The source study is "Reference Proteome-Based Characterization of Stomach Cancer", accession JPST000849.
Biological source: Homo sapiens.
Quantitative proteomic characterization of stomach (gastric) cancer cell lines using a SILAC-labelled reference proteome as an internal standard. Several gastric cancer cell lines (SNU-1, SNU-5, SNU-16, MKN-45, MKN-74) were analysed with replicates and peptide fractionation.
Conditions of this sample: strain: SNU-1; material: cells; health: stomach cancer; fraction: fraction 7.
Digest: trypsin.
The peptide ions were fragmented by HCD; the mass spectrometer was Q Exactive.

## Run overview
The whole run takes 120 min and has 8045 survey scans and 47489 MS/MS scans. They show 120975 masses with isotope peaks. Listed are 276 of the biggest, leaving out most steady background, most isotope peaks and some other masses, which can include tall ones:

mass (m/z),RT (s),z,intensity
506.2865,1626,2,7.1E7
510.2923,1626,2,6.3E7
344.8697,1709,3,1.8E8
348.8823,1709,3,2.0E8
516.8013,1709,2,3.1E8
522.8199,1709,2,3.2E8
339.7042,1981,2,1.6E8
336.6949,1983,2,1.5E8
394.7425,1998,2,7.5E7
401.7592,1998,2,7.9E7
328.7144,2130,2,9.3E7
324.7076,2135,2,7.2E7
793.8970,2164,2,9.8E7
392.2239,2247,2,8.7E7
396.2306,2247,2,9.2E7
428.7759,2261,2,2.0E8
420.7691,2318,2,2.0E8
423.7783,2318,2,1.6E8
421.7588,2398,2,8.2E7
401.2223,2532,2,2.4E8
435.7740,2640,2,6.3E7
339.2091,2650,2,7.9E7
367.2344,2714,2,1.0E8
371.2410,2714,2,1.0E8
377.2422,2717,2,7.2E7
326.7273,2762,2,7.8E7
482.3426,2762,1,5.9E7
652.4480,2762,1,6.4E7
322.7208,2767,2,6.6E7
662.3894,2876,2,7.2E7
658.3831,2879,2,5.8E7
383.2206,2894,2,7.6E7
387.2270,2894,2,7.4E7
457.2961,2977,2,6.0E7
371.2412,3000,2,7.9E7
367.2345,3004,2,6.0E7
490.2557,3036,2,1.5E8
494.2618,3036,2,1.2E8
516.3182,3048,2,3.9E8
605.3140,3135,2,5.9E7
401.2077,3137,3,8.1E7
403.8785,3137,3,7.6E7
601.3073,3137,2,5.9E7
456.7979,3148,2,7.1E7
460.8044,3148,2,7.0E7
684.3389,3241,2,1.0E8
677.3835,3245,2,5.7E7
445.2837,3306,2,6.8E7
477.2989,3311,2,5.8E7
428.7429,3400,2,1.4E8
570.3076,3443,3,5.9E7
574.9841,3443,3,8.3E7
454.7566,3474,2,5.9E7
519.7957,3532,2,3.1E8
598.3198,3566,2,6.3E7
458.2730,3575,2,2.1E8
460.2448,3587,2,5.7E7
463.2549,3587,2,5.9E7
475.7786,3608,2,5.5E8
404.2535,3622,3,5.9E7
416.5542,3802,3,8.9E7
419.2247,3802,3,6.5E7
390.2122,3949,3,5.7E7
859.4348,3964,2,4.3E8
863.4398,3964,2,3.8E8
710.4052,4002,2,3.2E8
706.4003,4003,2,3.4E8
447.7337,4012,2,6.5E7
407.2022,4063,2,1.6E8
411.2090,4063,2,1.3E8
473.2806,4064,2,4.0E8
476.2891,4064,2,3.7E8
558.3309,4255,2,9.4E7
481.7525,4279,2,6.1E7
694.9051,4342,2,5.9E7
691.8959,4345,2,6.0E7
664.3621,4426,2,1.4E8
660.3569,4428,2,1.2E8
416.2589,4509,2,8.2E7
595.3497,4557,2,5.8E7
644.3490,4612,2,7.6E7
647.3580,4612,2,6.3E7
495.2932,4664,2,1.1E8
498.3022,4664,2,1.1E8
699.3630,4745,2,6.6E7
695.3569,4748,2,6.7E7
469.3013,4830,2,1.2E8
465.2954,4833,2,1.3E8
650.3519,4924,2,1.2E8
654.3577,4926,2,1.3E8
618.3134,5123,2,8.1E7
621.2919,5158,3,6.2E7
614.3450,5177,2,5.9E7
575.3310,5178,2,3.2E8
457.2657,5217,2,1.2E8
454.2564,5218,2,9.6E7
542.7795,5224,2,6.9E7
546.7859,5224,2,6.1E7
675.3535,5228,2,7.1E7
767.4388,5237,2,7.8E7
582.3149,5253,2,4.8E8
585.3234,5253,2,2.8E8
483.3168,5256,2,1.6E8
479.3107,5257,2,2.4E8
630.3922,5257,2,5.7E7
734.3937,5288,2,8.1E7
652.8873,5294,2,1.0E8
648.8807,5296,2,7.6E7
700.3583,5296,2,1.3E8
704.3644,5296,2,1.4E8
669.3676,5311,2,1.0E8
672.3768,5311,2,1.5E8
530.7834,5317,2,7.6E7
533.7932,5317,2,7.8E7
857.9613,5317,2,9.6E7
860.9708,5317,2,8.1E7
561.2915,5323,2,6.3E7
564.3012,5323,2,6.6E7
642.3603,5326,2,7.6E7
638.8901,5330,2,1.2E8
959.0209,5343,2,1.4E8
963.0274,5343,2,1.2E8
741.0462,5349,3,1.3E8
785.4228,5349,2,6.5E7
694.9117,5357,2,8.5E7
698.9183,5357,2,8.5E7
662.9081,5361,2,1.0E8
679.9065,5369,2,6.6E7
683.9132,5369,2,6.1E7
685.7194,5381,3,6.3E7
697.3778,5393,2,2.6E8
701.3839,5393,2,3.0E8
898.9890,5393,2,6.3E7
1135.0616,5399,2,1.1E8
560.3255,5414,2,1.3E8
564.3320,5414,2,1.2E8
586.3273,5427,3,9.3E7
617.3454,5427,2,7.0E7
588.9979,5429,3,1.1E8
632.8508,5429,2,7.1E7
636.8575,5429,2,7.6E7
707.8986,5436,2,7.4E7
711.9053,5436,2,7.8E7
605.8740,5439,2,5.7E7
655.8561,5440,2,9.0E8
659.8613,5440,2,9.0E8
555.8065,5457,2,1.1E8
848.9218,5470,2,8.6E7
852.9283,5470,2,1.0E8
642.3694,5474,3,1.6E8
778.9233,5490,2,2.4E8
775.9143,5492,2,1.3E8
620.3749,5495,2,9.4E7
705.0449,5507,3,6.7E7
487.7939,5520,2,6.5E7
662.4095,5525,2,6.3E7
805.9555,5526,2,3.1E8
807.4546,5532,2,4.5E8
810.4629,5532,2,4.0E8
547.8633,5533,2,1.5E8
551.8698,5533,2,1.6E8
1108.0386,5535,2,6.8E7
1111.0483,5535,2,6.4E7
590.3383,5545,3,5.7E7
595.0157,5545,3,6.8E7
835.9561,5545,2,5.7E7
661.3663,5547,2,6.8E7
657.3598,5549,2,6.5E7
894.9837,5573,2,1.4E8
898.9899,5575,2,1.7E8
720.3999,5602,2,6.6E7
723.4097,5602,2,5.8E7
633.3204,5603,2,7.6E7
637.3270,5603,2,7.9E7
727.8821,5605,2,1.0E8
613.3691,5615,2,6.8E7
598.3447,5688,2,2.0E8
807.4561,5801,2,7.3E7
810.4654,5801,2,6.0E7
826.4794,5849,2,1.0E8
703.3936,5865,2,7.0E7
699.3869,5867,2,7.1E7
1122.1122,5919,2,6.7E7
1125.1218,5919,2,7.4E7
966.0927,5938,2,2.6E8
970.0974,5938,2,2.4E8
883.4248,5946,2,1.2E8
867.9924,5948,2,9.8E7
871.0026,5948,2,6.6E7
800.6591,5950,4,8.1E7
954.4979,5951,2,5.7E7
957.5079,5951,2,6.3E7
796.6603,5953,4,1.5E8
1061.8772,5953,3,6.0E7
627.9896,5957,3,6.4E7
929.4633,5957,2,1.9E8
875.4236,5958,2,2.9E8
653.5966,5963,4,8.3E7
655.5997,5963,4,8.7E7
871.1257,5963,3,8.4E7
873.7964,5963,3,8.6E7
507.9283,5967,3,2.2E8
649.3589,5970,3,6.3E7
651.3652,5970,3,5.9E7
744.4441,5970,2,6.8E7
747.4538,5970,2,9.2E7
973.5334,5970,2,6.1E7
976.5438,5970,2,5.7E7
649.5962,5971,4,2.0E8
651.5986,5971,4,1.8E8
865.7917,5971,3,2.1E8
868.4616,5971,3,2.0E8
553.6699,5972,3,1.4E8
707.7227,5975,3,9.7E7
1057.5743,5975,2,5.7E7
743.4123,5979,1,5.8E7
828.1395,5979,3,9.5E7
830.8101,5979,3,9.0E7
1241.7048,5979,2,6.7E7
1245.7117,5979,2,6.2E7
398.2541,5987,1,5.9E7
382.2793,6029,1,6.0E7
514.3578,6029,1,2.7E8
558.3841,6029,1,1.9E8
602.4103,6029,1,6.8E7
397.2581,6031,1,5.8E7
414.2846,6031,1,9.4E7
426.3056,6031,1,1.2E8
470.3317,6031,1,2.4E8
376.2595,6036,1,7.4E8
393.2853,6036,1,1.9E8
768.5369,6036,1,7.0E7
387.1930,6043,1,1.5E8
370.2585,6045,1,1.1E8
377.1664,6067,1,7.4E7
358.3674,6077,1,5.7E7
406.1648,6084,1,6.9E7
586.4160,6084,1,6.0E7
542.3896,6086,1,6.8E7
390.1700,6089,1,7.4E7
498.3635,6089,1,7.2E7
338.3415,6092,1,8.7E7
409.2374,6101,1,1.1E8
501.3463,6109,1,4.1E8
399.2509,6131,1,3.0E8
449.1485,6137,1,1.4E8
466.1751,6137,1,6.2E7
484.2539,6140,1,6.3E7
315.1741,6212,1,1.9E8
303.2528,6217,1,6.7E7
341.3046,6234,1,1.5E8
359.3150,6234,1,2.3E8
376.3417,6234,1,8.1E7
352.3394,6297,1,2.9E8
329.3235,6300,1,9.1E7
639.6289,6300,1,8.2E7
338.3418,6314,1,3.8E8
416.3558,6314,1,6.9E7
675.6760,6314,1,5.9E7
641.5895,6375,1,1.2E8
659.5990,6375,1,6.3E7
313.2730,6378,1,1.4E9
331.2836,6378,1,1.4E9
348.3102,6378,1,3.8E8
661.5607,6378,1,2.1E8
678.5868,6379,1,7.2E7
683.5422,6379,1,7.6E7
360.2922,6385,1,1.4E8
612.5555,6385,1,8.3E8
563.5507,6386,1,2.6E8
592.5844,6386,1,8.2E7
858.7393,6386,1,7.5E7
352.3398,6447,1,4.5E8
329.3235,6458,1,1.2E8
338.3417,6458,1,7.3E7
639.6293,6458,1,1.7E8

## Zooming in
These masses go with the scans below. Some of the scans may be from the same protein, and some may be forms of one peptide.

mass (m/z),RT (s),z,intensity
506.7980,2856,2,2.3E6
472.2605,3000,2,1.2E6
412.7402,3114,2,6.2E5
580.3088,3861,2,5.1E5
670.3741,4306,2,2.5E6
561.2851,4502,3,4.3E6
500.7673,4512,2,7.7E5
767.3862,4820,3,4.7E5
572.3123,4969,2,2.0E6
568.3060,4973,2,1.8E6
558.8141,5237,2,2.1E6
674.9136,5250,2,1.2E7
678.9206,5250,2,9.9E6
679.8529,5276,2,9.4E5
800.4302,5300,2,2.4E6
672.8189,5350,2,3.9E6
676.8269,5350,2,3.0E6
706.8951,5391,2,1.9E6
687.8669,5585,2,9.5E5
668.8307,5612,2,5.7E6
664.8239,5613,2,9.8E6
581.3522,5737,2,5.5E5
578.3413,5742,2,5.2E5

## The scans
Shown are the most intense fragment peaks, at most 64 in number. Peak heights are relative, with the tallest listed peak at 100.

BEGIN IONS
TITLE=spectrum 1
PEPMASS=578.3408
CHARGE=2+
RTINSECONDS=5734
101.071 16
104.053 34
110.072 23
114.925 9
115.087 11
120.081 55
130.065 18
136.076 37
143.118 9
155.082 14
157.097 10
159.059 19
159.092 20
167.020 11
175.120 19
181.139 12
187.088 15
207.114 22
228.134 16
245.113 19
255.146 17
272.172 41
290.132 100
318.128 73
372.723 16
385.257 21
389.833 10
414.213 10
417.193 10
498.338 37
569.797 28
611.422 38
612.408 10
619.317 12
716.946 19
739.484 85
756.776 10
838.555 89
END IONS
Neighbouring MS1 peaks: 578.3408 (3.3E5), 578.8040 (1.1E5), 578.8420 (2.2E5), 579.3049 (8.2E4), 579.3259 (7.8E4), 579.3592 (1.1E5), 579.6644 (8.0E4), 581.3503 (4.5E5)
Assignments: 290.132 a2, 838.555 y7, 739.484 y6, 318.128 b2, 272.172 y2, 611.422 y5, 498.338 y4, 104.053 imm. M, 385.257 y3, 159.092 imm. W, 175.120 y1, 255.146 y2-NH3, 101.071 imm. Q, 228.134 int(VQ), 414.213 int(WVQ), 417.193 b3
Assignment: MWVQLLIPR, probability 0.99
Source protein: Proteasome activator complex subunit 3 (PSME3, P61289)

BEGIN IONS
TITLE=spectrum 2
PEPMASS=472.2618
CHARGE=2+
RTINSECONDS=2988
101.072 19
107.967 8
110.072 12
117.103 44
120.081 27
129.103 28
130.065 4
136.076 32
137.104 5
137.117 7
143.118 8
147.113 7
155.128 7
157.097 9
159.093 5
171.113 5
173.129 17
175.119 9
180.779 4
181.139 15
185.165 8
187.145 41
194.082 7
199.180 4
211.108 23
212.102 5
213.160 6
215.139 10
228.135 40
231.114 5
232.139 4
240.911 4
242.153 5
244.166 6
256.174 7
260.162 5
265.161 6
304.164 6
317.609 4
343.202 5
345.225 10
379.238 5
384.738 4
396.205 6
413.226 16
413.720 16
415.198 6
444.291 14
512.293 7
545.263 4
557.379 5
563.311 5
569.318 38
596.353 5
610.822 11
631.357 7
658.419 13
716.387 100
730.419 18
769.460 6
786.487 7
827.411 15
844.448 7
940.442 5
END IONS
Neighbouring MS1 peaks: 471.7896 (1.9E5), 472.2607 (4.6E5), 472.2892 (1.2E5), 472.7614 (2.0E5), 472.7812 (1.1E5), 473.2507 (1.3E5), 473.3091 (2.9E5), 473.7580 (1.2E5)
Assignments: 716.387 y6, 228.135 b2, 569.318 y5, 129.103 int(GV-CO), 120.081 imm. F, 211.108 b2-NH3, 101.072 imm. Q, 413.226 y3, 413.720 y7-H2O^2, 181.139 y1, 827.411 y7-NH3, 157.097 int(GV), 512.293 y4, 844.448 y7, 265.161 y2-NH3, 304.164 int(FGV), 396.205 y3-NH3, 415.198 b4-NH3
Assignment: VQFGVMTR(+6), probability 0.99
Source protein: Hepatocyte growth factor-regulated tyrosine kinase substrate (HGS, O14964)

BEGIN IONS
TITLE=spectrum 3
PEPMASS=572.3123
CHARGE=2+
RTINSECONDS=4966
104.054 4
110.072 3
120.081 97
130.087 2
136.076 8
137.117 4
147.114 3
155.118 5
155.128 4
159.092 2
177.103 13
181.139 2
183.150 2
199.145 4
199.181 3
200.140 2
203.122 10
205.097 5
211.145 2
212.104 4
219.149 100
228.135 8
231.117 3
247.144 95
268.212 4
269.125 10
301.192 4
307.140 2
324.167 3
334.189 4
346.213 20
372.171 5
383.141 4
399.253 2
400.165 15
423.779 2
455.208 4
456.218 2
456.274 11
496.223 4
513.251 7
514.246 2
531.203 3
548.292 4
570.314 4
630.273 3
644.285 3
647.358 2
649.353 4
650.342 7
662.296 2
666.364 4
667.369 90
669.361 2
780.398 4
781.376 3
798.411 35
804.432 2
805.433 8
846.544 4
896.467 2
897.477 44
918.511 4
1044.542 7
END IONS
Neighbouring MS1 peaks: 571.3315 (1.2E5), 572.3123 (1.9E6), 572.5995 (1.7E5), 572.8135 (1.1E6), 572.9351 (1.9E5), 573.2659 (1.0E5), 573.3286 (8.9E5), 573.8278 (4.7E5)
Assignments: 219.149 a2, 120.081 imm. F, 247.144 b2, 667.369 y6, 897.477 y8, 798.411 y7, 346.213 b3, 400.165 int(MPNG), 456.274 y4, 203.122 int(VM-CO), 269.125 int(PNG), 513.251 int(PNGML), 1044.542 y9, 650.342 y6-NH3, 137.117 y1-H2O, 268.212 y2, 212.104 int(PN), 570.314 y5, 104.054 imm. M, 334.189 y6^2, 155.128 y1, 231.117 int(VM), 781.376 y7-NH3, 399.253 y3
Assignment: VFVMPNGMLK(+8), probability 0.99
Source protein: Proteasome activator complex subunit 3 (PSME3, P61289)

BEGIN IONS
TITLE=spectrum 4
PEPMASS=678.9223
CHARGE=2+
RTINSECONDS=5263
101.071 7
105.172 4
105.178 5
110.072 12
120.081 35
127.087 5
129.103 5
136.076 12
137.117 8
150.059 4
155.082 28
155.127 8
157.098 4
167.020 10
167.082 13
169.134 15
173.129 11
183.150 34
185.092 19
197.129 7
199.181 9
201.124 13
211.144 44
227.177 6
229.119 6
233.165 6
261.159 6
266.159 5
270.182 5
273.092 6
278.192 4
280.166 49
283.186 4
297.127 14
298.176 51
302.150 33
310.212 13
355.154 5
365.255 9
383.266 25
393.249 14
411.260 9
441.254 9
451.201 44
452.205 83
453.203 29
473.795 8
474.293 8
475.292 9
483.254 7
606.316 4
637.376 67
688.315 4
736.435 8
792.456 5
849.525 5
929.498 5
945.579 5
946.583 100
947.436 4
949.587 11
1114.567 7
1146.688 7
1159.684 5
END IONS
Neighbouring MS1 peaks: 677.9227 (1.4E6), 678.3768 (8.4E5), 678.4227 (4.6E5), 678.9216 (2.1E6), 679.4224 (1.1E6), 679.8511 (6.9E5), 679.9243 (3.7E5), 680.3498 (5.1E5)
Assignments: 946.583 y9, 637.376 y6, 298.176 b3, 280.166 b3-H2O, 211.144 b2, 183.150 a2, 383.266 a4, 185.092 int(PS), 169.134 int(VP-CO), 393.249 b4-H2O, 310.212 int(PLV), 167.082 int(PS-H2O), 201.124 int(SI), 173.129 int(SI-CO), 441.254 y4, 411.260 b4, 137.117 y1-H2O, 474.293 y9^2 isotope, 473.795 y9^2, 736.435 y7, 155.127 y1, 1146.688 y11, 101.071 imm. Q, 197.129 int(VP), 483.254 int(PVSAQ), 270.182 a3, 266.159 y2-NH3, 849.525 y8, 283.186 y2, 157.098 int(PS-CO)
Assignment: LPSIPLVPVSAQK(+8), probability 0.99
Source protein: Mitochondrial import receptor subunit TOM34 (TOMM34, Q15785)

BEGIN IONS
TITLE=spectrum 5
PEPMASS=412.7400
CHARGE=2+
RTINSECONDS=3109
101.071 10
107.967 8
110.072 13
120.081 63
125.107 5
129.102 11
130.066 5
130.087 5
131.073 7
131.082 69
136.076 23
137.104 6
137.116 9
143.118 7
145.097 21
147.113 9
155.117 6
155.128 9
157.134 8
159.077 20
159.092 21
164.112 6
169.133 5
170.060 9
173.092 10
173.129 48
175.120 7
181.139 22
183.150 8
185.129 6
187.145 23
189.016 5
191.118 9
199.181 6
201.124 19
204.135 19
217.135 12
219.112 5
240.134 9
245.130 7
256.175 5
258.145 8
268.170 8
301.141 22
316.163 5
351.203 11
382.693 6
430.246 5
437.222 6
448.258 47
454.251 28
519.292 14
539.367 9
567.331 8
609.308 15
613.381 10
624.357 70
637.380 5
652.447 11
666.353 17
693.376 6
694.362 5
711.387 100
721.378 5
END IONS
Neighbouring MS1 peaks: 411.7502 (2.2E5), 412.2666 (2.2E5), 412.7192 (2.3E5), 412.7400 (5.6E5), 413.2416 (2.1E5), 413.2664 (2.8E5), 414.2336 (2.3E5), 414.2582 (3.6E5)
Assignments: 711.387 y6, 624.357 y5, 173.129 a2, 454.251 y3, 181.139 y1, 159.092 imm. W, 201.124 b2, 240.134 b3-H2O, 567.331 y4, 268.170 y2, 258.145 b3, 437.222 y3-NH3, 693.376 y6-H2O, 164.112 y1-NH3, 694.362 y6-NH3
Assignment: LSGLWSR(+6), probability 0.99
Source protein: Torsin-1A-interacting protein 2 (TOR1AIP2, Q8NFQ8)

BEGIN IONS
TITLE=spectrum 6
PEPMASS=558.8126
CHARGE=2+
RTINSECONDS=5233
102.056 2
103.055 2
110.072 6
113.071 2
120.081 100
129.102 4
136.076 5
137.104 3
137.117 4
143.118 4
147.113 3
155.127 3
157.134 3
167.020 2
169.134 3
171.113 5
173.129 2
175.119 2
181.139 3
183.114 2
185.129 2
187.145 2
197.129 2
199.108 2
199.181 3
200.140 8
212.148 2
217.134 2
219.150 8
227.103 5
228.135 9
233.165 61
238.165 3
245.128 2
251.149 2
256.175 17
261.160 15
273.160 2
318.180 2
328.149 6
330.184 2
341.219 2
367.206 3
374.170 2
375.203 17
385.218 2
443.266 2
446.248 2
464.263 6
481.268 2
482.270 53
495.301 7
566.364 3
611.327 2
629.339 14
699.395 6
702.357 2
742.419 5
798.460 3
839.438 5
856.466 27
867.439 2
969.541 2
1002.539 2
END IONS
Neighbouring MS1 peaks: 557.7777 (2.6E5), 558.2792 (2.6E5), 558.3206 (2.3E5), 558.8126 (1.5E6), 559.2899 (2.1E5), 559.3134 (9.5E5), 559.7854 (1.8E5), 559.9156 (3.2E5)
Assignments: 120.081 imm. F, 233.165 a2, 482.270 y4, 856.466 y7, 256.175 y2, 375.203 b3, 261.160 b2, 629.339 y5, 228.135 int(IN), 200.140 int(IN-CO), 464.263 y4-H2O, 328.149 int(PET), 227.103 int(PE), 742.419 y6, 839.438 y7-NH3, 137.117 y1-H2O, 155.127 y1, 238.165 y2-H2O, 367.206 y3-H2O, 611.327 y5-H2O, 374.170 int(FPE), 217.134 int(FP-CO), 385.218 y3, 199.108 int(PE-CO), 245.128 int(FP), 102.056 imm. E, 341.219 int(INL)
Assignment: FINLFPETK(+8), probability 0.99
Source protein: AP-2 complex subunit alpha-1 (AP2A1, O95782)

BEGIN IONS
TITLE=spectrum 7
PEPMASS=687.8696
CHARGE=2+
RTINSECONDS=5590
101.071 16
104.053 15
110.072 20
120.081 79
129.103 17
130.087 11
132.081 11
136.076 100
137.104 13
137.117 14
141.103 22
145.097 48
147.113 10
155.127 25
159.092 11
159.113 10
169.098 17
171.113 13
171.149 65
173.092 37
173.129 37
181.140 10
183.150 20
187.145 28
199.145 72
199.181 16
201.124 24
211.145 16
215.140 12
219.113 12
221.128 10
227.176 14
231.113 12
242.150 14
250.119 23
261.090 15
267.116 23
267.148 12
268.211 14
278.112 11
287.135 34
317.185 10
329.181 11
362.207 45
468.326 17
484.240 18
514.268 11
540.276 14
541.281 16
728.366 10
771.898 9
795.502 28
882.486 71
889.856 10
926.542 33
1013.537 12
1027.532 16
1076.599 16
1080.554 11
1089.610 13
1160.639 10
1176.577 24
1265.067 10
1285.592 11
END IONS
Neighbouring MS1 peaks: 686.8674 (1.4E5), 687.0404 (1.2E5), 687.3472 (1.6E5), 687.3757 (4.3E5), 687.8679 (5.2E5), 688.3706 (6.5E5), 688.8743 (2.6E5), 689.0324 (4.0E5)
Assignments: 136.076 imm. Y, 199.145 b2, 882.486 y8, 171.149 a2, 362.207 b3, 155.127 y1, 484.240 int(PALSD), 104.053 imm. M, 268.211 y2, 137.117 y1-H2O
Assignment: VVYMPALSDMLK(+8), probability 0.60
Source protein: F-box/LRR-repeat protein 18 (FBXL18, Q96ME1), if the peptide is right

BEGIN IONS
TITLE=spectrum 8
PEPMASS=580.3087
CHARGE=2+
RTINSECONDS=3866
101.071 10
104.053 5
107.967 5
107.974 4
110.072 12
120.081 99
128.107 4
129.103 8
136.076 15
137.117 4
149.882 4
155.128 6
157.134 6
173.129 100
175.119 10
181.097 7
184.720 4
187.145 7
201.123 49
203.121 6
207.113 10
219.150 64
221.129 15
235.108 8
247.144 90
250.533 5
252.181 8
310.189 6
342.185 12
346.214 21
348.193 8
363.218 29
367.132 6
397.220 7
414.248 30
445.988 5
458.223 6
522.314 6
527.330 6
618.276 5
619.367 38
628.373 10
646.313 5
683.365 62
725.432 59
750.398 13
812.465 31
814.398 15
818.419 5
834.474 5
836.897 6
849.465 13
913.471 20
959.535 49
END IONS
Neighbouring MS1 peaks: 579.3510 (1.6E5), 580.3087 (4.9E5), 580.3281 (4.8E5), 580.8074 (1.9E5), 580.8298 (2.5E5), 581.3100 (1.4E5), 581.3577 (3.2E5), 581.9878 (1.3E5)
Compared with scan 3, the neutral mass is about 15.99 Da heavier. Shared peaks include scan 3's b2, b3 and y1. Moved by the same mass, divided by the ion's charge: scan 3's y6 to 683.365, y6^2 to 342.185, y7 to 814.398, y8 to 913.471.
Assignments: 120.081 imm. F, 247.144 b2, 219.150 a2, 683.365 y6, 619.367 y6-CH4SO, 346.214 b3, 913.471 y8, 814.398 y7, 342.185 y6^2, 522.314 y5-CH4SO, 310.189 y6-CH4SO^2, 155.128 y1, 104.053 imm. M, 137.117 y1-H2O
Assignment: VFVMPNGM(ox)LK(+8), probability 0.50
Source protein: Proteasome activator complex subunit 3 (PSME3, P61289), if the peptide is right

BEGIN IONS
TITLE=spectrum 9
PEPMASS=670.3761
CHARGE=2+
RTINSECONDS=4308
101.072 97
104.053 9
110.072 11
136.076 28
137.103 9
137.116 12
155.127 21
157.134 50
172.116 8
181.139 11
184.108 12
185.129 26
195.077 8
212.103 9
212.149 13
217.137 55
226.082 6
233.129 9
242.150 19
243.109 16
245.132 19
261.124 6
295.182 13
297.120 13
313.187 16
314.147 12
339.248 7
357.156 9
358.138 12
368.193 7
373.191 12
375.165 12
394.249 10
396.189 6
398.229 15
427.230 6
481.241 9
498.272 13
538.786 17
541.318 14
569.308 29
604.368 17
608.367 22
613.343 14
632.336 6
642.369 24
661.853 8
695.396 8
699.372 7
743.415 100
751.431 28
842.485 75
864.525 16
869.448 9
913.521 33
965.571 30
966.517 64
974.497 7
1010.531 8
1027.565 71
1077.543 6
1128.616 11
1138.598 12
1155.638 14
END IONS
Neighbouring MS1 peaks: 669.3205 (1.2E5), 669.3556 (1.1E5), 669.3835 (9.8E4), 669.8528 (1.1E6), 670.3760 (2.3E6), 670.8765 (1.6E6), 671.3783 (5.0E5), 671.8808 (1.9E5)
Assignments: 743.415 y6, 101.072 imm. Q, 842.485 y7, 1027.565 y9, 157.134 a2, 913.521 y8, 569.308 y10-H2O^2, 185.129 b2, 642.369 y5, 242.150 int(LQ), 243.109 int(QN), 313.187 b3, 541.318 y4, 498.272 b5, 295.182 y2, 1138.598 y10-NH3, 314.147 int(QNA), 181.139 y1, 394.249 y3, 481.241 b5-NH3, 1010.531 y9-NH3, 427.230 b4
Assignment: ALQNAVTTFVNR(+6), probability 0.99
Source protein: Hepatocyte growth factor-regulated tyrosine kinase substrate (HGS, O14964)

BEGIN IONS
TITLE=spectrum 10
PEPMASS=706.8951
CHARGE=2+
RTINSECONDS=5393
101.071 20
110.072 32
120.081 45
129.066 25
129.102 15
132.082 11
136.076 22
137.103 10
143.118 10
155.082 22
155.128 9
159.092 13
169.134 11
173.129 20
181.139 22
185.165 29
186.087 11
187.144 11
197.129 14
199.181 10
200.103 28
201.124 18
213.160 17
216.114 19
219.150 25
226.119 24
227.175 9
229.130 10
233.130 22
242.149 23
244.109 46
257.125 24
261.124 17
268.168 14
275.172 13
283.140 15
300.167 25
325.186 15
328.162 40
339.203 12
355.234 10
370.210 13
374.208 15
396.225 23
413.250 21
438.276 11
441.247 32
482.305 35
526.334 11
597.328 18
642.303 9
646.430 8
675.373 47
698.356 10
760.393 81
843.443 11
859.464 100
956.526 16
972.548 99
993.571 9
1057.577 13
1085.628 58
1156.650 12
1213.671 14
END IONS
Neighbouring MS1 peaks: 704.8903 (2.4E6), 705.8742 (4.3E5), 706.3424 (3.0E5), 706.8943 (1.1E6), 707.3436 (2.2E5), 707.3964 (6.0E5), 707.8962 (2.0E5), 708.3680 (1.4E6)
Assignments: 859.464 y7, 972.548 y8, 760.393 y6, 1085.628 y9, 328.162 b5, 482.305 y4, 441.247 b6, 185.165 int(LV-CO), 200.103 b3, 129.066 b2, 300.167 a5, 257.125 b4, 242.149 int(GAL), 136.076 imm. Y, 181.139 y1, 413.250 a6, 101.071 a2, 597.328 y5, 213.160 int(LV), 1213.671 y11, 268.168 y2, 1156.650 y10, 229.130 a4, 199.181 int(LL-CO), 355.234 int(GALL), 227.175 int(LL)
Assignment: GAAGALLVYDITSR(+6), probability 0.99
Source protein: Ras-related protein Rab-4A (RAB4A, P20338) (or a close relative)

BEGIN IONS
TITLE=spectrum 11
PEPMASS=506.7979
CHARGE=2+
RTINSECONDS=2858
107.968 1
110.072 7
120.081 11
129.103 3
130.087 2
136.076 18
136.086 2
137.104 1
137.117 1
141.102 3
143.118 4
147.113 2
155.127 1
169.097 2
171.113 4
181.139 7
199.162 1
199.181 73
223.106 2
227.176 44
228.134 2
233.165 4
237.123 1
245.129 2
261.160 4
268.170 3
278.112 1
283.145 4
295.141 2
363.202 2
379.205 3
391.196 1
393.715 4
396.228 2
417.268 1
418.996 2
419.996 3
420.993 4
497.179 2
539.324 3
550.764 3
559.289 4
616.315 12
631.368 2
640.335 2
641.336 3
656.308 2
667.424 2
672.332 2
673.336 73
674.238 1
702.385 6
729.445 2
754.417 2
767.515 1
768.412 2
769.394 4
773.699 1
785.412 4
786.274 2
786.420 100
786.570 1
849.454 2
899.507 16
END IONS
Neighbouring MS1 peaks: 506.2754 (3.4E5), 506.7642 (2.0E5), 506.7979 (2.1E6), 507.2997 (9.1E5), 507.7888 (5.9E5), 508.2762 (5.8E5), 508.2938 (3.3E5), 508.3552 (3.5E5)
Assignments: 786.420 y7, 199.181 a2, 673.336 y6, 227.176 b2, 136.076 imm. Y, 899.507 y8, 616.315 y5, 181.139 y1, 171.113 int(LG), 559.289 y4, 769.394 y7-NH3, 143.118 int(LG-CO), 393.715 y7^2, 268.170 y2, 379.205 y3-NH3, 396.228 y3, 656.308 y6-NH3, 768.412 y7-H2O, 228.134 int(LGG), 391.196 int(LGGY), 278.112 int(GGY)
Assignment: ILLGGYQSR(+6), probability 0.99
Source protein: Cell division cycle 5-like protein (CDC5L, Q99459)

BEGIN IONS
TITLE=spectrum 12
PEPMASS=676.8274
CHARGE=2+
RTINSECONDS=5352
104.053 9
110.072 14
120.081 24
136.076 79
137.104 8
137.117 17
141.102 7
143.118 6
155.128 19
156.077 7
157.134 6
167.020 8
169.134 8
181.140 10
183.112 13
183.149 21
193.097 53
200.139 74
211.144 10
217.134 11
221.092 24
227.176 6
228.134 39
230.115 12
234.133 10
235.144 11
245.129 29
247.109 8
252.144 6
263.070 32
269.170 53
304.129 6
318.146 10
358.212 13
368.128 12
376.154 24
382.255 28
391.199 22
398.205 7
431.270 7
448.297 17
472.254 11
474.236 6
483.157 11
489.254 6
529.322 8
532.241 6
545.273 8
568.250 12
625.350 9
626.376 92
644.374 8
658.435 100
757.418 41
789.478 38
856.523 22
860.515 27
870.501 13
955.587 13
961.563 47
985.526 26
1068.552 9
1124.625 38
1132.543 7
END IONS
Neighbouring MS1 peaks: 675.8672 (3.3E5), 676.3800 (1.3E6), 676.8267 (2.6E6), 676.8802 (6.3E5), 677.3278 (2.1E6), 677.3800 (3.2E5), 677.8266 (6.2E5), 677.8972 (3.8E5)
Assignments: 626.376 y5, 136.076 imm. Y, 193.097 a2, 269.170 y2, 757.418 y6, 382.255 y3, 985.526 y8, 376.154 int(M(ox)DL), 120.081 imm. F, 221.092 b2, 155.128 y1, 137.117 y1-H2O, 870.501 y7, 358.212 int(PFI), 368.128 b3, 472.254 int(PFIN), 483.157 b4, 104.053 imm. M, 529.322 y4, 304.129 b3-CH4SO, 252.144 y2-NH3, 489.254 int(LMPF), 532.241 b5-CH4SO
Assignment: GYM(ox)DLMPFINK(+8), probability 0.99
Source protein: Thioredoxin-like protein 1 (TXNL1, O43396)

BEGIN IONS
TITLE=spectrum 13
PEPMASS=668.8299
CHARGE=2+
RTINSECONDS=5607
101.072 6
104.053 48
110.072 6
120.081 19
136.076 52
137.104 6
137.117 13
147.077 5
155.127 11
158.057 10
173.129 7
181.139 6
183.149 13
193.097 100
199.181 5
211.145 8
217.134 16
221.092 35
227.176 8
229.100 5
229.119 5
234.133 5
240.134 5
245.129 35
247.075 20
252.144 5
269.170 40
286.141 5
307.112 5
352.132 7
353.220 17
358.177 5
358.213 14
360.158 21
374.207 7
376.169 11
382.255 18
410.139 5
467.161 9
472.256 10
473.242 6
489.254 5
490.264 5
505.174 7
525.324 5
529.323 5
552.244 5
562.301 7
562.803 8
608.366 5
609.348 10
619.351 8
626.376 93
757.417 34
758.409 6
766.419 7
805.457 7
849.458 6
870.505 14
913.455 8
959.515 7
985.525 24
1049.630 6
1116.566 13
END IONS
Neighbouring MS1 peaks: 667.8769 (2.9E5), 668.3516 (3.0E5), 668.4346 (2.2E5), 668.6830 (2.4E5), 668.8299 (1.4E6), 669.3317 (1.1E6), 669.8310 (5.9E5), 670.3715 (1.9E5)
Relative to scan 12, the neutral mass is about 16.00 Da lighter. Recurring here: that scan's y1, y2, y3, y4, y5, y6, y7 and y8. Shifted by that mass: scan 12's b3 to 352.132, b4 to 467.161.
Assignments: 193.097 a2, 626.376 y5, 136.076 imm. Y, 104.053 imm. M, 269.170 y2, 221.092 b2, 245.129 int(PF), 757.417 y6, 985.525 y8, 360.158 int(MDL), 247.075 int(MD), 120.081 imm. F, 382.255 y3, 217.134 int(PF-CO), 358.213 int(PFI), 870.505 y7, 137.117 y1-H2O, 1116.566 y9, 376.169 int(MPF), 155.127 y1, 609.348 y5-NH3, 472.256 int(PFIN), 467.161 b4, 352.132 b3, 410.139 int(YMD), 229.119 int(DL), 489.254 int(LMPF), 529.323 y4, 229.100 int(MP), 252.144 y2-NH3
Assignment: GYMDLMPFINK(+8), probability 0.99
Source protein: Thioredoxin-like protein 1 (TXNL1, O43396)

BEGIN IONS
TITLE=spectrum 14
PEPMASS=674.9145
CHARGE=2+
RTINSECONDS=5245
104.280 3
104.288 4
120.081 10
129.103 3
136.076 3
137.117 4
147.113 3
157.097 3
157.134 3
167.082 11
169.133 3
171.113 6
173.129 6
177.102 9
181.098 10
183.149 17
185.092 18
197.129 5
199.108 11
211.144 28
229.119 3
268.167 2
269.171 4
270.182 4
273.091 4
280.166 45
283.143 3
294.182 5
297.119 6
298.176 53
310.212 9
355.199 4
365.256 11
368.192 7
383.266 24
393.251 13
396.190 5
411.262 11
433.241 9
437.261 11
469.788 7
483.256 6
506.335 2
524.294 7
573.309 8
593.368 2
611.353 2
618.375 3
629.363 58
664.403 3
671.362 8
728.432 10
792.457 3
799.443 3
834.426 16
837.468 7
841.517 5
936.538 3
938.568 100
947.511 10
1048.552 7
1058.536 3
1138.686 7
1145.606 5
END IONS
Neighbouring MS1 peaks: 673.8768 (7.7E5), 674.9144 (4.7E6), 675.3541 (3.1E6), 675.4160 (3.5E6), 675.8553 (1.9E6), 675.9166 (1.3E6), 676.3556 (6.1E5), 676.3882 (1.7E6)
Compared with scan 4, the neutral mass is about 8.02 Da lighter. Recurring here: that scan's b2, b3 and b4. Shifted by that mass: scan 4's y1 to 147.113, y4 to 433.241, y6 to 629.363, y7 to 728.432, y8 to 841.517.
Assignments: 938.568 y9, 629.363 y6, 298.176 b3, 280.166 b3-H2O, 211.144 b2, 383.266 a4, 185.092 int(PS), 183.149 a2, 393.251 b4-H2O, 411.262 b4, 167.082 int(PS-H2O), 728.432 y7, 310.212 int(PLV), 433.241 y4, 1138.686 y11, 469.788 y9^2, 483.256 int(PVSAQ), 197.129 int(VP), 841.517 y8, 270.182 a3, 355.199 int(PVSA), 157.097 int(PS-CO), 169.133 int(VP-CO), 147.113 y1, 129.103 y1-H2O, 618.375 y12^2, 611.353 y6-H2O, 506.335 int(PLVPV), 593.368 int(PLVPVS)
Assignment: LPSIPLVPVSAQK, probability 0.99
Source protein: Mitochondrial import receptor subunit TOM34 (TOMM34, Q15785)

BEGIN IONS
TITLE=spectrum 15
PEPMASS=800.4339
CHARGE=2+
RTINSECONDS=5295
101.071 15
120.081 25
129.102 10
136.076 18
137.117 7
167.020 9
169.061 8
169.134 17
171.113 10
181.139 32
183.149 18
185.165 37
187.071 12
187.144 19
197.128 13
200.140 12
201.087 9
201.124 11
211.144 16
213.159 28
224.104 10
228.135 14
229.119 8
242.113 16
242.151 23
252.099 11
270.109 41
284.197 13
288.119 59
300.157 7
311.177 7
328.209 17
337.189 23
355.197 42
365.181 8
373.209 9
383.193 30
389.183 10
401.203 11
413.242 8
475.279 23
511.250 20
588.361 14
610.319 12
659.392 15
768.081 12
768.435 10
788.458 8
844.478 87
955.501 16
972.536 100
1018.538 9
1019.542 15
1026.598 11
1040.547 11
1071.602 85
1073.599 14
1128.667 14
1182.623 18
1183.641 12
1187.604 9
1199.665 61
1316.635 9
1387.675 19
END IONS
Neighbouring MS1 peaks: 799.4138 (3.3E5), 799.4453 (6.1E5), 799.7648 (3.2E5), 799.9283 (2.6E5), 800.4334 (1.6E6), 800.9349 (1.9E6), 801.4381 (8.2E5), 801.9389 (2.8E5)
Assignments: 972.536 y8, 844.478 y7, 1071.602 y9, 1199.665 y10, 288.119 b3, 270.109 b3-H2O, 181.139 y1, 383.193 b4-H2O, 120.081 imm. F, 242.151 int(IQ), 475.279 y3, 511.250 b5-H2O, 328.209 y2, 955.501 y8-NH3, 659.392 y5, 101.071 imm. Q, 228.135 int(QV), 588.361 y4, 187.071 b2, 200.140 int(QV-CO), 610.319 b6-H2O, 401.203 b4, 373.209 a4, 169.061 b2-H2O
Assignment: EGTIQVQGQALFFR(+6), probability 0.99
Source protein: Putative protein-lysine deacylase ABHD14B (ABHD14B, Q96IU4)

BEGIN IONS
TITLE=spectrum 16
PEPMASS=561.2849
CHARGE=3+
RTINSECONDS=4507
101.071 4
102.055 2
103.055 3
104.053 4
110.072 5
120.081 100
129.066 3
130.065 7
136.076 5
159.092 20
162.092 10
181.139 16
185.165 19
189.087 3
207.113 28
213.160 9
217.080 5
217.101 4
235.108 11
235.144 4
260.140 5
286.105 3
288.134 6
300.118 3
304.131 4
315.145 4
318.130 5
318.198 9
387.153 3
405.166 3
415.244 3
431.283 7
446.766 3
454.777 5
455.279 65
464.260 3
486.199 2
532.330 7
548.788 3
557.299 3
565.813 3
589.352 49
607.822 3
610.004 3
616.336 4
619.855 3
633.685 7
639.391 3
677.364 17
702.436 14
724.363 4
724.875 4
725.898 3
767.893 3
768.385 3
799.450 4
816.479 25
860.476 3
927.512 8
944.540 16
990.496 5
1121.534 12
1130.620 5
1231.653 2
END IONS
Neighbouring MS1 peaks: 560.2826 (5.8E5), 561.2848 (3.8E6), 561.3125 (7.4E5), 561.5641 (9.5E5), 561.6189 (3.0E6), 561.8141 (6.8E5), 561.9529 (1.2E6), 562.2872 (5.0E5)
Assignments: 120.081 imm. F, 589.352 y5, 207.113 a2, 816.479 y7, 159.092 imm. W, 181.139 y1, 944.540 y8, 702.436 y6, 235.108 b2, 318.198 y2, 927.512 y8-NH3, 532.330 y4, 431.283 y3, 288.134 int(TW), 260.140 int(TW-CO), 110.072 imm. H, 318.130 int(SET), 1130.620 y9, 217.080 int(SE), 304.131 b3-H2O, 101.071 imm. Q, 799.450 y7-NH3, 616.336 y10^2, 315.145 int(WQ), 557.299 y9-NH3^2, 767.893 y13^2, 300.118 int(SET-H2O), 464.260 y8-NH3^2, 565.813 y9^2, 607.822 y10-NH3^2, 189.087 int(SE-CO), 102.055 imm. E
Assignment: FSSETWQNLGTLHR(+6), probability 0.99
Source protein: Putative protein-lysine deacylase ABHD14B (ABHD14B, Q96IU4)

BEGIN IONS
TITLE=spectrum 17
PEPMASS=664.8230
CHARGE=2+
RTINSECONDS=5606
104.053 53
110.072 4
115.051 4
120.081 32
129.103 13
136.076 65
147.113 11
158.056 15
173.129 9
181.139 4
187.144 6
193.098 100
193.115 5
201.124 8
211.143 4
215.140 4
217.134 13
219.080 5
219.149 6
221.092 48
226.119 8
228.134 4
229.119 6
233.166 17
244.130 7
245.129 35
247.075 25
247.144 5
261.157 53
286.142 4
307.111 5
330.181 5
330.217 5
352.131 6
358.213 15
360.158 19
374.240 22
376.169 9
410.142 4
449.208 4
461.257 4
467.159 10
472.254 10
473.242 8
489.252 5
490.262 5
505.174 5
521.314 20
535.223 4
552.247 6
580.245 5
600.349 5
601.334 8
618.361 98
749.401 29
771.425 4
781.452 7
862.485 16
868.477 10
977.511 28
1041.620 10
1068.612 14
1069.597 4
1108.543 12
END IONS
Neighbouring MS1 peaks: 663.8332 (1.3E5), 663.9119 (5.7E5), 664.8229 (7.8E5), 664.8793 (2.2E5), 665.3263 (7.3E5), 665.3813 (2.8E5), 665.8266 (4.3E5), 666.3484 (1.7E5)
Against scan 13, this peptide measures about 8.01 Da lighter. Shared peaks include scan 13's b2, b3 and b4. Shifted by that mass: that scan's y1 to 147.113, y2 to 261.157, y3 to 374.240, y5 to 618.361, y6 to 749.401.
Assignments: 193.098 a2, 618.361 y5, 136.076 imm. Y, 261.157 y2, 104.053 imm. M, 221.092 b2, 245.129 int(PF), 120.081 imm. F, 749.401 y6, 977.511 y8, 247.075 int(MD), 374.240 y3, 360.158 int(MDL), 862.485 y7, 358.213 int(PFI), 217.134 int(PF-CO), 129.103 y1-H2O, 1108.543 y9, 147.113 y1, 472.254 int(PFIN), 467.159 b4, 376.169 int(MPF), 601.334 y5-NH3, 201.124 int(DL-CO), 244.130 y2-NH3, 229.119 int(DL), 352.131 b3, 552.247 a5, 489.252 int(LMPF), 219.080 int(MD-CO), 580.245 b5, 228.134 int(IN)
Assignment: GYMDLMPFINK, probability 0.99
Source protein: Thioredoxin-like protein 1 (TXNL1, O43396)

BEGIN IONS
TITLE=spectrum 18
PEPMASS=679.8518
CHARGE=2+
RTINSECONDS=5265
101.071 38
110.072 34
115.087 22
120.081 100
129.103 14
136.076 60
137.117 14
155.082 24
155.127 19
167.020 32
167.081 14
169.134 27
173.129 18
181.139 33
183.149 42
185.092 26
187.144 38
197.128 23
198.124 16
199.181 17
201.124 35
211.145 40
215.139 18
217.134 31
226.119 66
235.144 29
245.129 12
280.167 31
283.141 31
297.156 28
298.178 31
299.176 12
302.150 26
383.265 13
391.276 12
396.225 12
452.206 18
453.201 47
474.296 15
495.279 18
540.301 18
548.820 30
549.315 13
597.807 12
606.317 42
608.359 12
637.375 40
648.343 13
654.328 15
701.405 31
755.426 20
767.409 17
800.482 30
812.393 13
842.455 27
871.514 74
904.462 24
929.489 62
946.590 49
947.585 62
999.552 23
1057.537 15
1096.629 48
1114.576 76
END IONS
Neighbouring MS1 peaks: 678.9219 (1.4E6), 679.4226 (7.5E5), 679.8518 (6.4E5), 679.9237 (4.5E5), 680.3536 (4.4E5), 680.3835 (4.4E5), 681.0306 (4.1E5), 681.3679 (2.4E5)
Assignments: 120.081 imm. F, 1114.576 y9, 929.489 y7, 606.317 y10^2, 101.071 imm. Q, 181.139 y1, 217.134 a2, 283.141 int(PGQ), 842.455 y6, 302.150 b3, 755.426 y5, 495.279 y3, 1057.537 y8, 245.129 b2, 597.807 y10-NH3^2, 608.359 y4
Assignment: FPGQSSFLWQR(+6), probability 0.99
Source protein: Torsin-1A-interacting protein 2 (TOR1AIP2, Q8NFQ8)

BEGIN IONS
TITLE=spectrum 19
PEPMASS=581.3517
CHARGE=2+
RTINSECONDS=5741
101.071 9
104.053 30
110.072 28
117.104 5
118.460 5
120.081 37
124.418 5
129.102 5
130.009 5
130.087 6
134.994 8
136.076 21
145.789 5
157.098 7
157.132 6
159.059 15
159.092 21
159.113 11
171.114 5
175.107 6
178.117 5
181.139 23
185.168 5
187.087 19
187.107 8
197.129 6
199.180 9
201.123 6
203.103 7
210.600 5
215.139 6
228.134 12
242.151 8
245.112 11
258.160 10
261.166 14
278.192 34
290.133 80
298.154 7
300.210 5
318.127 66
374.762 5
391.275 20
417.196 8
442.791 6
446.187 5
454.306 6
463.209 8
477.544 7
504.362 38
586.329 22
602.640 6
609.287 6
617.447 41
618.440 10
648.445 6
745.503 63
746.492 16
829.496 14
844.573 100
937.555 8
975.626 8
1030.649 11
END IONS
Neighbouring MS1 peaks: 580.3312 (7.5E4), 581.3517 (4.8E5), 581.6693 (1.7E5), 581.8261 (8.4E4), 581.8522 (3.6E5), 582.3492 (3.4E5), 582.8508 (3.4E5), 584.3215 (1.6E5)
Relative to scan 1, the neutral mass is about 6.02 Da heavier. The peaks in common include scan 1's b2 and b3. Shifted by that mass: that scan's y1 to 181.139, y2 to 278.192, y3 to 391.275, y4 to 504.362, y5 to 617.447.
Assignments: 844.573 y7, 290.133 a2, 318.127 b2, 745.503 y6, 617.447 y5, 504.362 y4, 278.192 y2, 104.053 imm. M, 181.139 y1, 159.092 imm. W, 391.275 y3, 261.166 y2-NH3, 228.134 int(VQ), 1030.649 y8, 101.071 imm. Q, 417.196 b3, 242.151 int(QL), 454.306 int(VQLL)
Assignment: MWVQLLIPR(+6), probability 0.99
Source protein: Proteasome activator complex subunit 3 (PSME3, P61289)

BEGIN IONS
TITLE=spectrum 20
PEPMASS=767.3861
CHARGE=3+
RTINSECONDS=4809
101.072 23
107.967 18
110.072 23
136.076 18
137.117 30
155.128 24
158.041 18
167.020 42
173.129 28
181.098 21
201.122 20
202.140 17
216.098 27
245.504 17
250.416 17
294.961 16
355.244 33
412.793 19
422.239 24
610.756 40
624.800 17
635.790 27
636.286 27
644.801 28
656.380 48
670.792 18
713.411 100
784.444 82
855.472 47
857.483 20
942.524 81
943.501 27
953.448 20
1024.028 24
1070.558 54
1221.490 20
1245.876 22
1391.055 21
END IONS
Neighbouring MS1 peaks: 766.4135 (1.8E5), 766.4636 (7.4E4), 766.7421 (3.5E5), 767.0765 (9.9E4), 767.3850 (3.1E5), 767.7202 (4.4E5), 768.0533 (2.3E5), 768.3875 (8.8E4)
Assignments: 713.411 y7, 784.444 y8, 942.524 y10, 1070.558 y12, 656.380 y6, 855.472 y9, 355.244 y3, 137.117 y1-H2O, 173.129 int(SL-CO), 216.098 int(TN), 636.286 b12-NH3^2 isotope, 635.790 b12-NH3^2, 155.128 y1, 110.072 imm. H, 101.072 imm. Q, 201.122 int(SL)
Assignment: ETGFHLTTTNQGASAAGPGFSLK(+8), probability 0.90
Source protein: Cyclin-dependent kinase 11A (CDK11A, Q9UQ88) (or a close relative)

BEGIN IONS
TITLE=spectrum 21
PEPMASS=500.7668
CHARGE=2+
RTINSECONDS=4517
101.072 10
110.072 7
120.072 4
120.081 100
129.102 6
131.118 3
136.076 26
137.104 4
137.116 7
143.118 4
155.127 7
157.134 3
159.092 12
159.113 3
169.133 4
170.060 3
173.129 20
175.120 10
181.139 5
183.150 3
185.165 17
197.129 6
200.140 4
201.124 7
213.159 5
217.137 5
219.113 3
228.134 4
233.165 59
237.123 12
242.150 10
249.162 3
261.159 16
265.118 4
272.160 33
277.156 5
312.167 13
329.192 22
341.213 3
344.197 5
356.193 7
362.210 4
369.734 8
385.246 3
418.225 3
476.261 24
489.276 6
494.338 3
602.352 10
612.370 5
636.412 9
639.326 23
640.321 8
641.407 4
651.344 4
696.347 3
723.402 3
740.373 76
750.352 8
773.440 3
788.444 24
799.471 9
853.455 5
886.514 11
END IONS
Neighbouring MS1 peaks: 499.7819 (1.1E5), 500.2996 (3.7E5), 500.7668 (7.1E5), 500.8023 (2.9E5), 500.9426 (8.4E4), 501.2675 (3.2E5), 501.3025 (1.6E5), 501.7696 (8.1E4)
Assignments: 120.081 imm. F, 740.373 y6, 233.165 a2, 136.076 imm. Y, 476.261 y4, 639.326 y5, 329.192 y3, 261.159 b2, 312.167 y3-NH3, 237.123 int(TY-CO), 175.120 y1, 853.455 y7, 344.197 b3-H2O, 265.118 int(TY), 362.210 b3, 418.225 y7-H2O^2
Assignment: FLTYFPGR, probability 0.99
Source protein: Cyclin-dependent kinase 11A (CDK11A, Q9UQ88) (or a close relative)

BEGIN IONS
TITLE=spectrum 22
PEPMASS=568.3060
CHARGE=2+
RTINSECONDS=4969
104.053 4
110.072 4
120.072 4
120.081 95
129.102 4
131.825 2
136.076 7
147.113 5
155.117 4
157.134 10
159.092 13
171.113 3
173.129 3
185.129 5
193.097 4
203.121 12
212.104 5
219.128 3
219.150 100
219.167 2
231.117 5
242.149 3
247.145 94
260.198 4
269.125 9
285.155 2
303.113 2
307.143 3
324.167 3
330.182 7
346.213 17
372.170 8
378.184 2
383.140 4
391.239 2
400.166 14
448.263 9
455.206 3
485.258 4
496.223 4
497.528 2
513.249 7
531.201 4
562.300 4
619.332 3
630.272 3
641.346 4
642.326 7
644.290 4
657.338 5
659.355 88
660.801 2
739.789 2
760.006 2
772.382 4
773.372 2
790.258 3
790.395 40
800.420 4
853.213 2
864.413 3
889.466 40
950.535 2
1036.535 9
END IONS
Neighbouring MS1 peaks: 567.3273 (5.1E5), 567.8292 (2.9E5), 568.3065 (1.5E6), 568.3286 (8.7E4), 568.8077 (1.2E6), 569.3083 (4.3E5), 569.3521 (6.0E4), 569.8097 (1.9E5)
Compared with scan 3, this peptide measures about 8.01 Da lighter. The peaks in common include that scan's b2 and b3. Moved by the same mass: scan 3's y1 to 147.113, y2 to 260.198, y3 to 391.239, y4 to 448.263, y5 to 562.300.
Assignments: 219.150 a2, 120.081 imm. F, 247.145 b2, 659.355 y6, 790.395 y7, 889.466 y8, 346.213 b3, 400.166 int(MPNG), 203.121 int(VM-CO), 269.125 int(PNG), 448.263 y4, 1036.535 y9, 513.249 int(PNGML), 330.182 y6^2, 642.326 y6-NH3, 212.104 int(PN), 147.113 y1, 231.117 int(VM), 104.053 imm. M, 260.198 y2, 562.300 y5, 129.102 y1-H2O, 303.113 int(NGM), 378.184 int(FVM), 391.239 y3, 773.372 y7-NH3
Assignment: VFVMPNGMLK, probability 0.99
Source protein: Proteasome activator complex subunit 3 (PSME3, P61289)

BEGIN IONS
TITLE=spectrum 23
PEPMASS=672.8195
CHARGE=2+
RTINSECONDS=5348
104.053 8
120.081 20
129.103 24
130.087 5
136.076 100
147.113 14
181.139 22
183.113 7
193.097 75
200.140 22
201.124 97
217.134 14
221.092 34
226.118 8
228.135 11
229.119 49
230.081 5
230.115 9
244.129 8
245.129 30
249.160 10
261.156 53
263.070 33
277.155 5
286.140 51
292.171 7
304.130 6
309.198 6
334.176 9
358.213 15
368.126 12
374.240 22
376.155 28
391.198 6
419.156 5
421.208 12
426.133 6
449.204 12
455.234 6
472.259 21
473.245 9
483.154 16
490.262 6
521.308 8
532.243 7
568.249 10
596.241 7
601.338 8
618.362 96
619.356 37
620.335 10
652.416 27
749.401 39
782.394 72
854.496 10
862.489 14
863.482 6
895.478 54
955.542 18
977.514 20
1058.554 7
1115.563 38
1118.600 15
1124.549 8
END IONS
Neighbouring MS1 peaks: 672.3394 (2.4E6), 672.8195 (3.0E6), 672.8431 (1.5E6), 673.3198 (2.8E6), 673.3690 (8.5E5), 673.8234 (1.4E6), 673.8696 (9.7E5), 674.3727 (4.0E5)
Compared with scan 12, the neutral mass is about 8.02 Da lighter. The peaks in common include that scan's b2, b3 and b4. Shifted by that mass: that scan's y1 to 147.113, y2 to 261.156, y3 to 374.240, y4 to 521.308, y5 to 618.362.
Assignments: 136.076 imm. Y, 618.362 y5, 193.097 a2, 261.156 y2, 749.401 y6, 221.092 b2, 376.155 int(M(ox)DL), 129.103 y1-H2O, 374.240 y3, 472.259 int(PFIN), 120.081 imm. F, 977.514 y8, 483.154 b4, 358.213 int(PFI), 147.113 y1, 862.489 y7, 368.126 b3, 244.129 y2-NH3, 104.053 imm. M, 1124.549 y9, 521.308 y4, 601.338 y5-NH3, 532.243 b5-CH4SO, 596.241 b5, 426.133 int(YM(ox)D), 304.130 b3-CH4SO, 130.087 y1-NH3, 419.156 b4-CH4SO
Assignment: GYM(ox)DLMPFINK, probability 0.99
Source protein: Thioredoxin-like protein 1 (TXNL1, O43396)

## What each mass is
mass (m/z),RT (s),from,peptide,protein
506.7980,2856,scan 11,ILLGGYQSR(+6),CDC5L
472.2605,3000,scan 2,VQFGVMTR(+6),HGS
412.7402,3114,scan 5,LSGLWSR(+6),TOR1AIP2
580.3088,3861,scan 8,VFVMPNGM(ox)LK(+8) (uncertain),"PSME3, if the peptide is right"
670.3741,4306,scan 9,ALQNAVTTFVNR(+6),HGS
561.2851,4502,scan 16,FSSETWQNLGTLHR(+6),ABHD14B
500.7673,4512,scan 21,FLTYFPGR,CDK11A (or a close relative)
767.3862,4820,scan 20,ETGFHLTTTNQGASAAGPGFSLK(+8),CDK11A (or a close relative)
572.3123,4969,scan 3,VFVMPNGMLK(+8),PSME3
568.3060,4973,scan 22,VFVMPNGMLK,PSME3
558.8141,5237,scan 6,FINLFPETK(+8),AP2A1
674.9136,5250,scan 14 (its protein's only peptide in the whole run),LPSIPLVPVSAQK,TOMM34 (rests on one peptide)
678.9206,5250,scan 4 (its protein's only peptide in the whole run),LPSIPLVPVSAQK(+8),TOMM34 (rests on one peptide)
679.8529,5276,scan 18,FPGQSSFLWQR(+6),TOR1AIP2
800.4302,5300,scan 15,EGTIQVQGQALFFR(+6),ABHD14B
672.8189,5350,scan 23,GYM(ox)DLMPFINK,TXNL1
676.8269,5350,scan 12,GYM(ox)DLMPFINK(+8),TXNL1
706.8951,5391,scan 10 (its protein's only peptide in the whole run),GAAGALLVYDITSR(+6),RAB4A (or a close relative) (rests on one peptide)
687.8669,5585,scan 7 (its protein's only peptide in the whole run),VVYMPALSDMLK(+8) (uncertain),"FBXL18, if the peptide is right (rests on one peptide)"
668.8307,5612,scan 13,GYMDLMPFINK(+8),TXNL1
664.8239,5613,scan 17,GYMDLMPFINK,TXNL1
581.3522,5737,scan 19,MWVQLLIPR(+6),PSME3
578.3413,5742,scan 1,MWVQLLIPR,PSME3

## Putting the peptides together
- Scans 1, 3, 19 and 22: 2 peptides of Proteasome activator complex subunit 3 (PSME3, P61289). These scans cover residues 101-110 and 138-146 of its 254 residues. Scan 8 may belong here too.
- Scans 2 and 9: 2 peptides of Hepatocyte growth factor-regulated tyrosine kinase substrate (HGS, O14964). These scans cover residues 171-178 and 411-422 of its 777 residues.
- Scans 5 and 18: 2 peptides of Torsin-1A-interacting protein 2 (TOR1AIP2, Q8NFQ8). These scans cover residues 266-276 and 443-449 of its 470 residues.
- Scans 15 and 16: 2 peptides of Putative protein-lysine deacylase ABHD14B (ABHD14B, Q96IU4). These scans cover residues 9-22 and 43-56 of its 210 residues.
- Scans 20 and 21: 2 peptides of Cyclin-dependent kinase 11A (CDK11A, Q9UQ88). These scans cover residues 691-698 and 760-782 of its 783 residues. Each could also come from a close relative.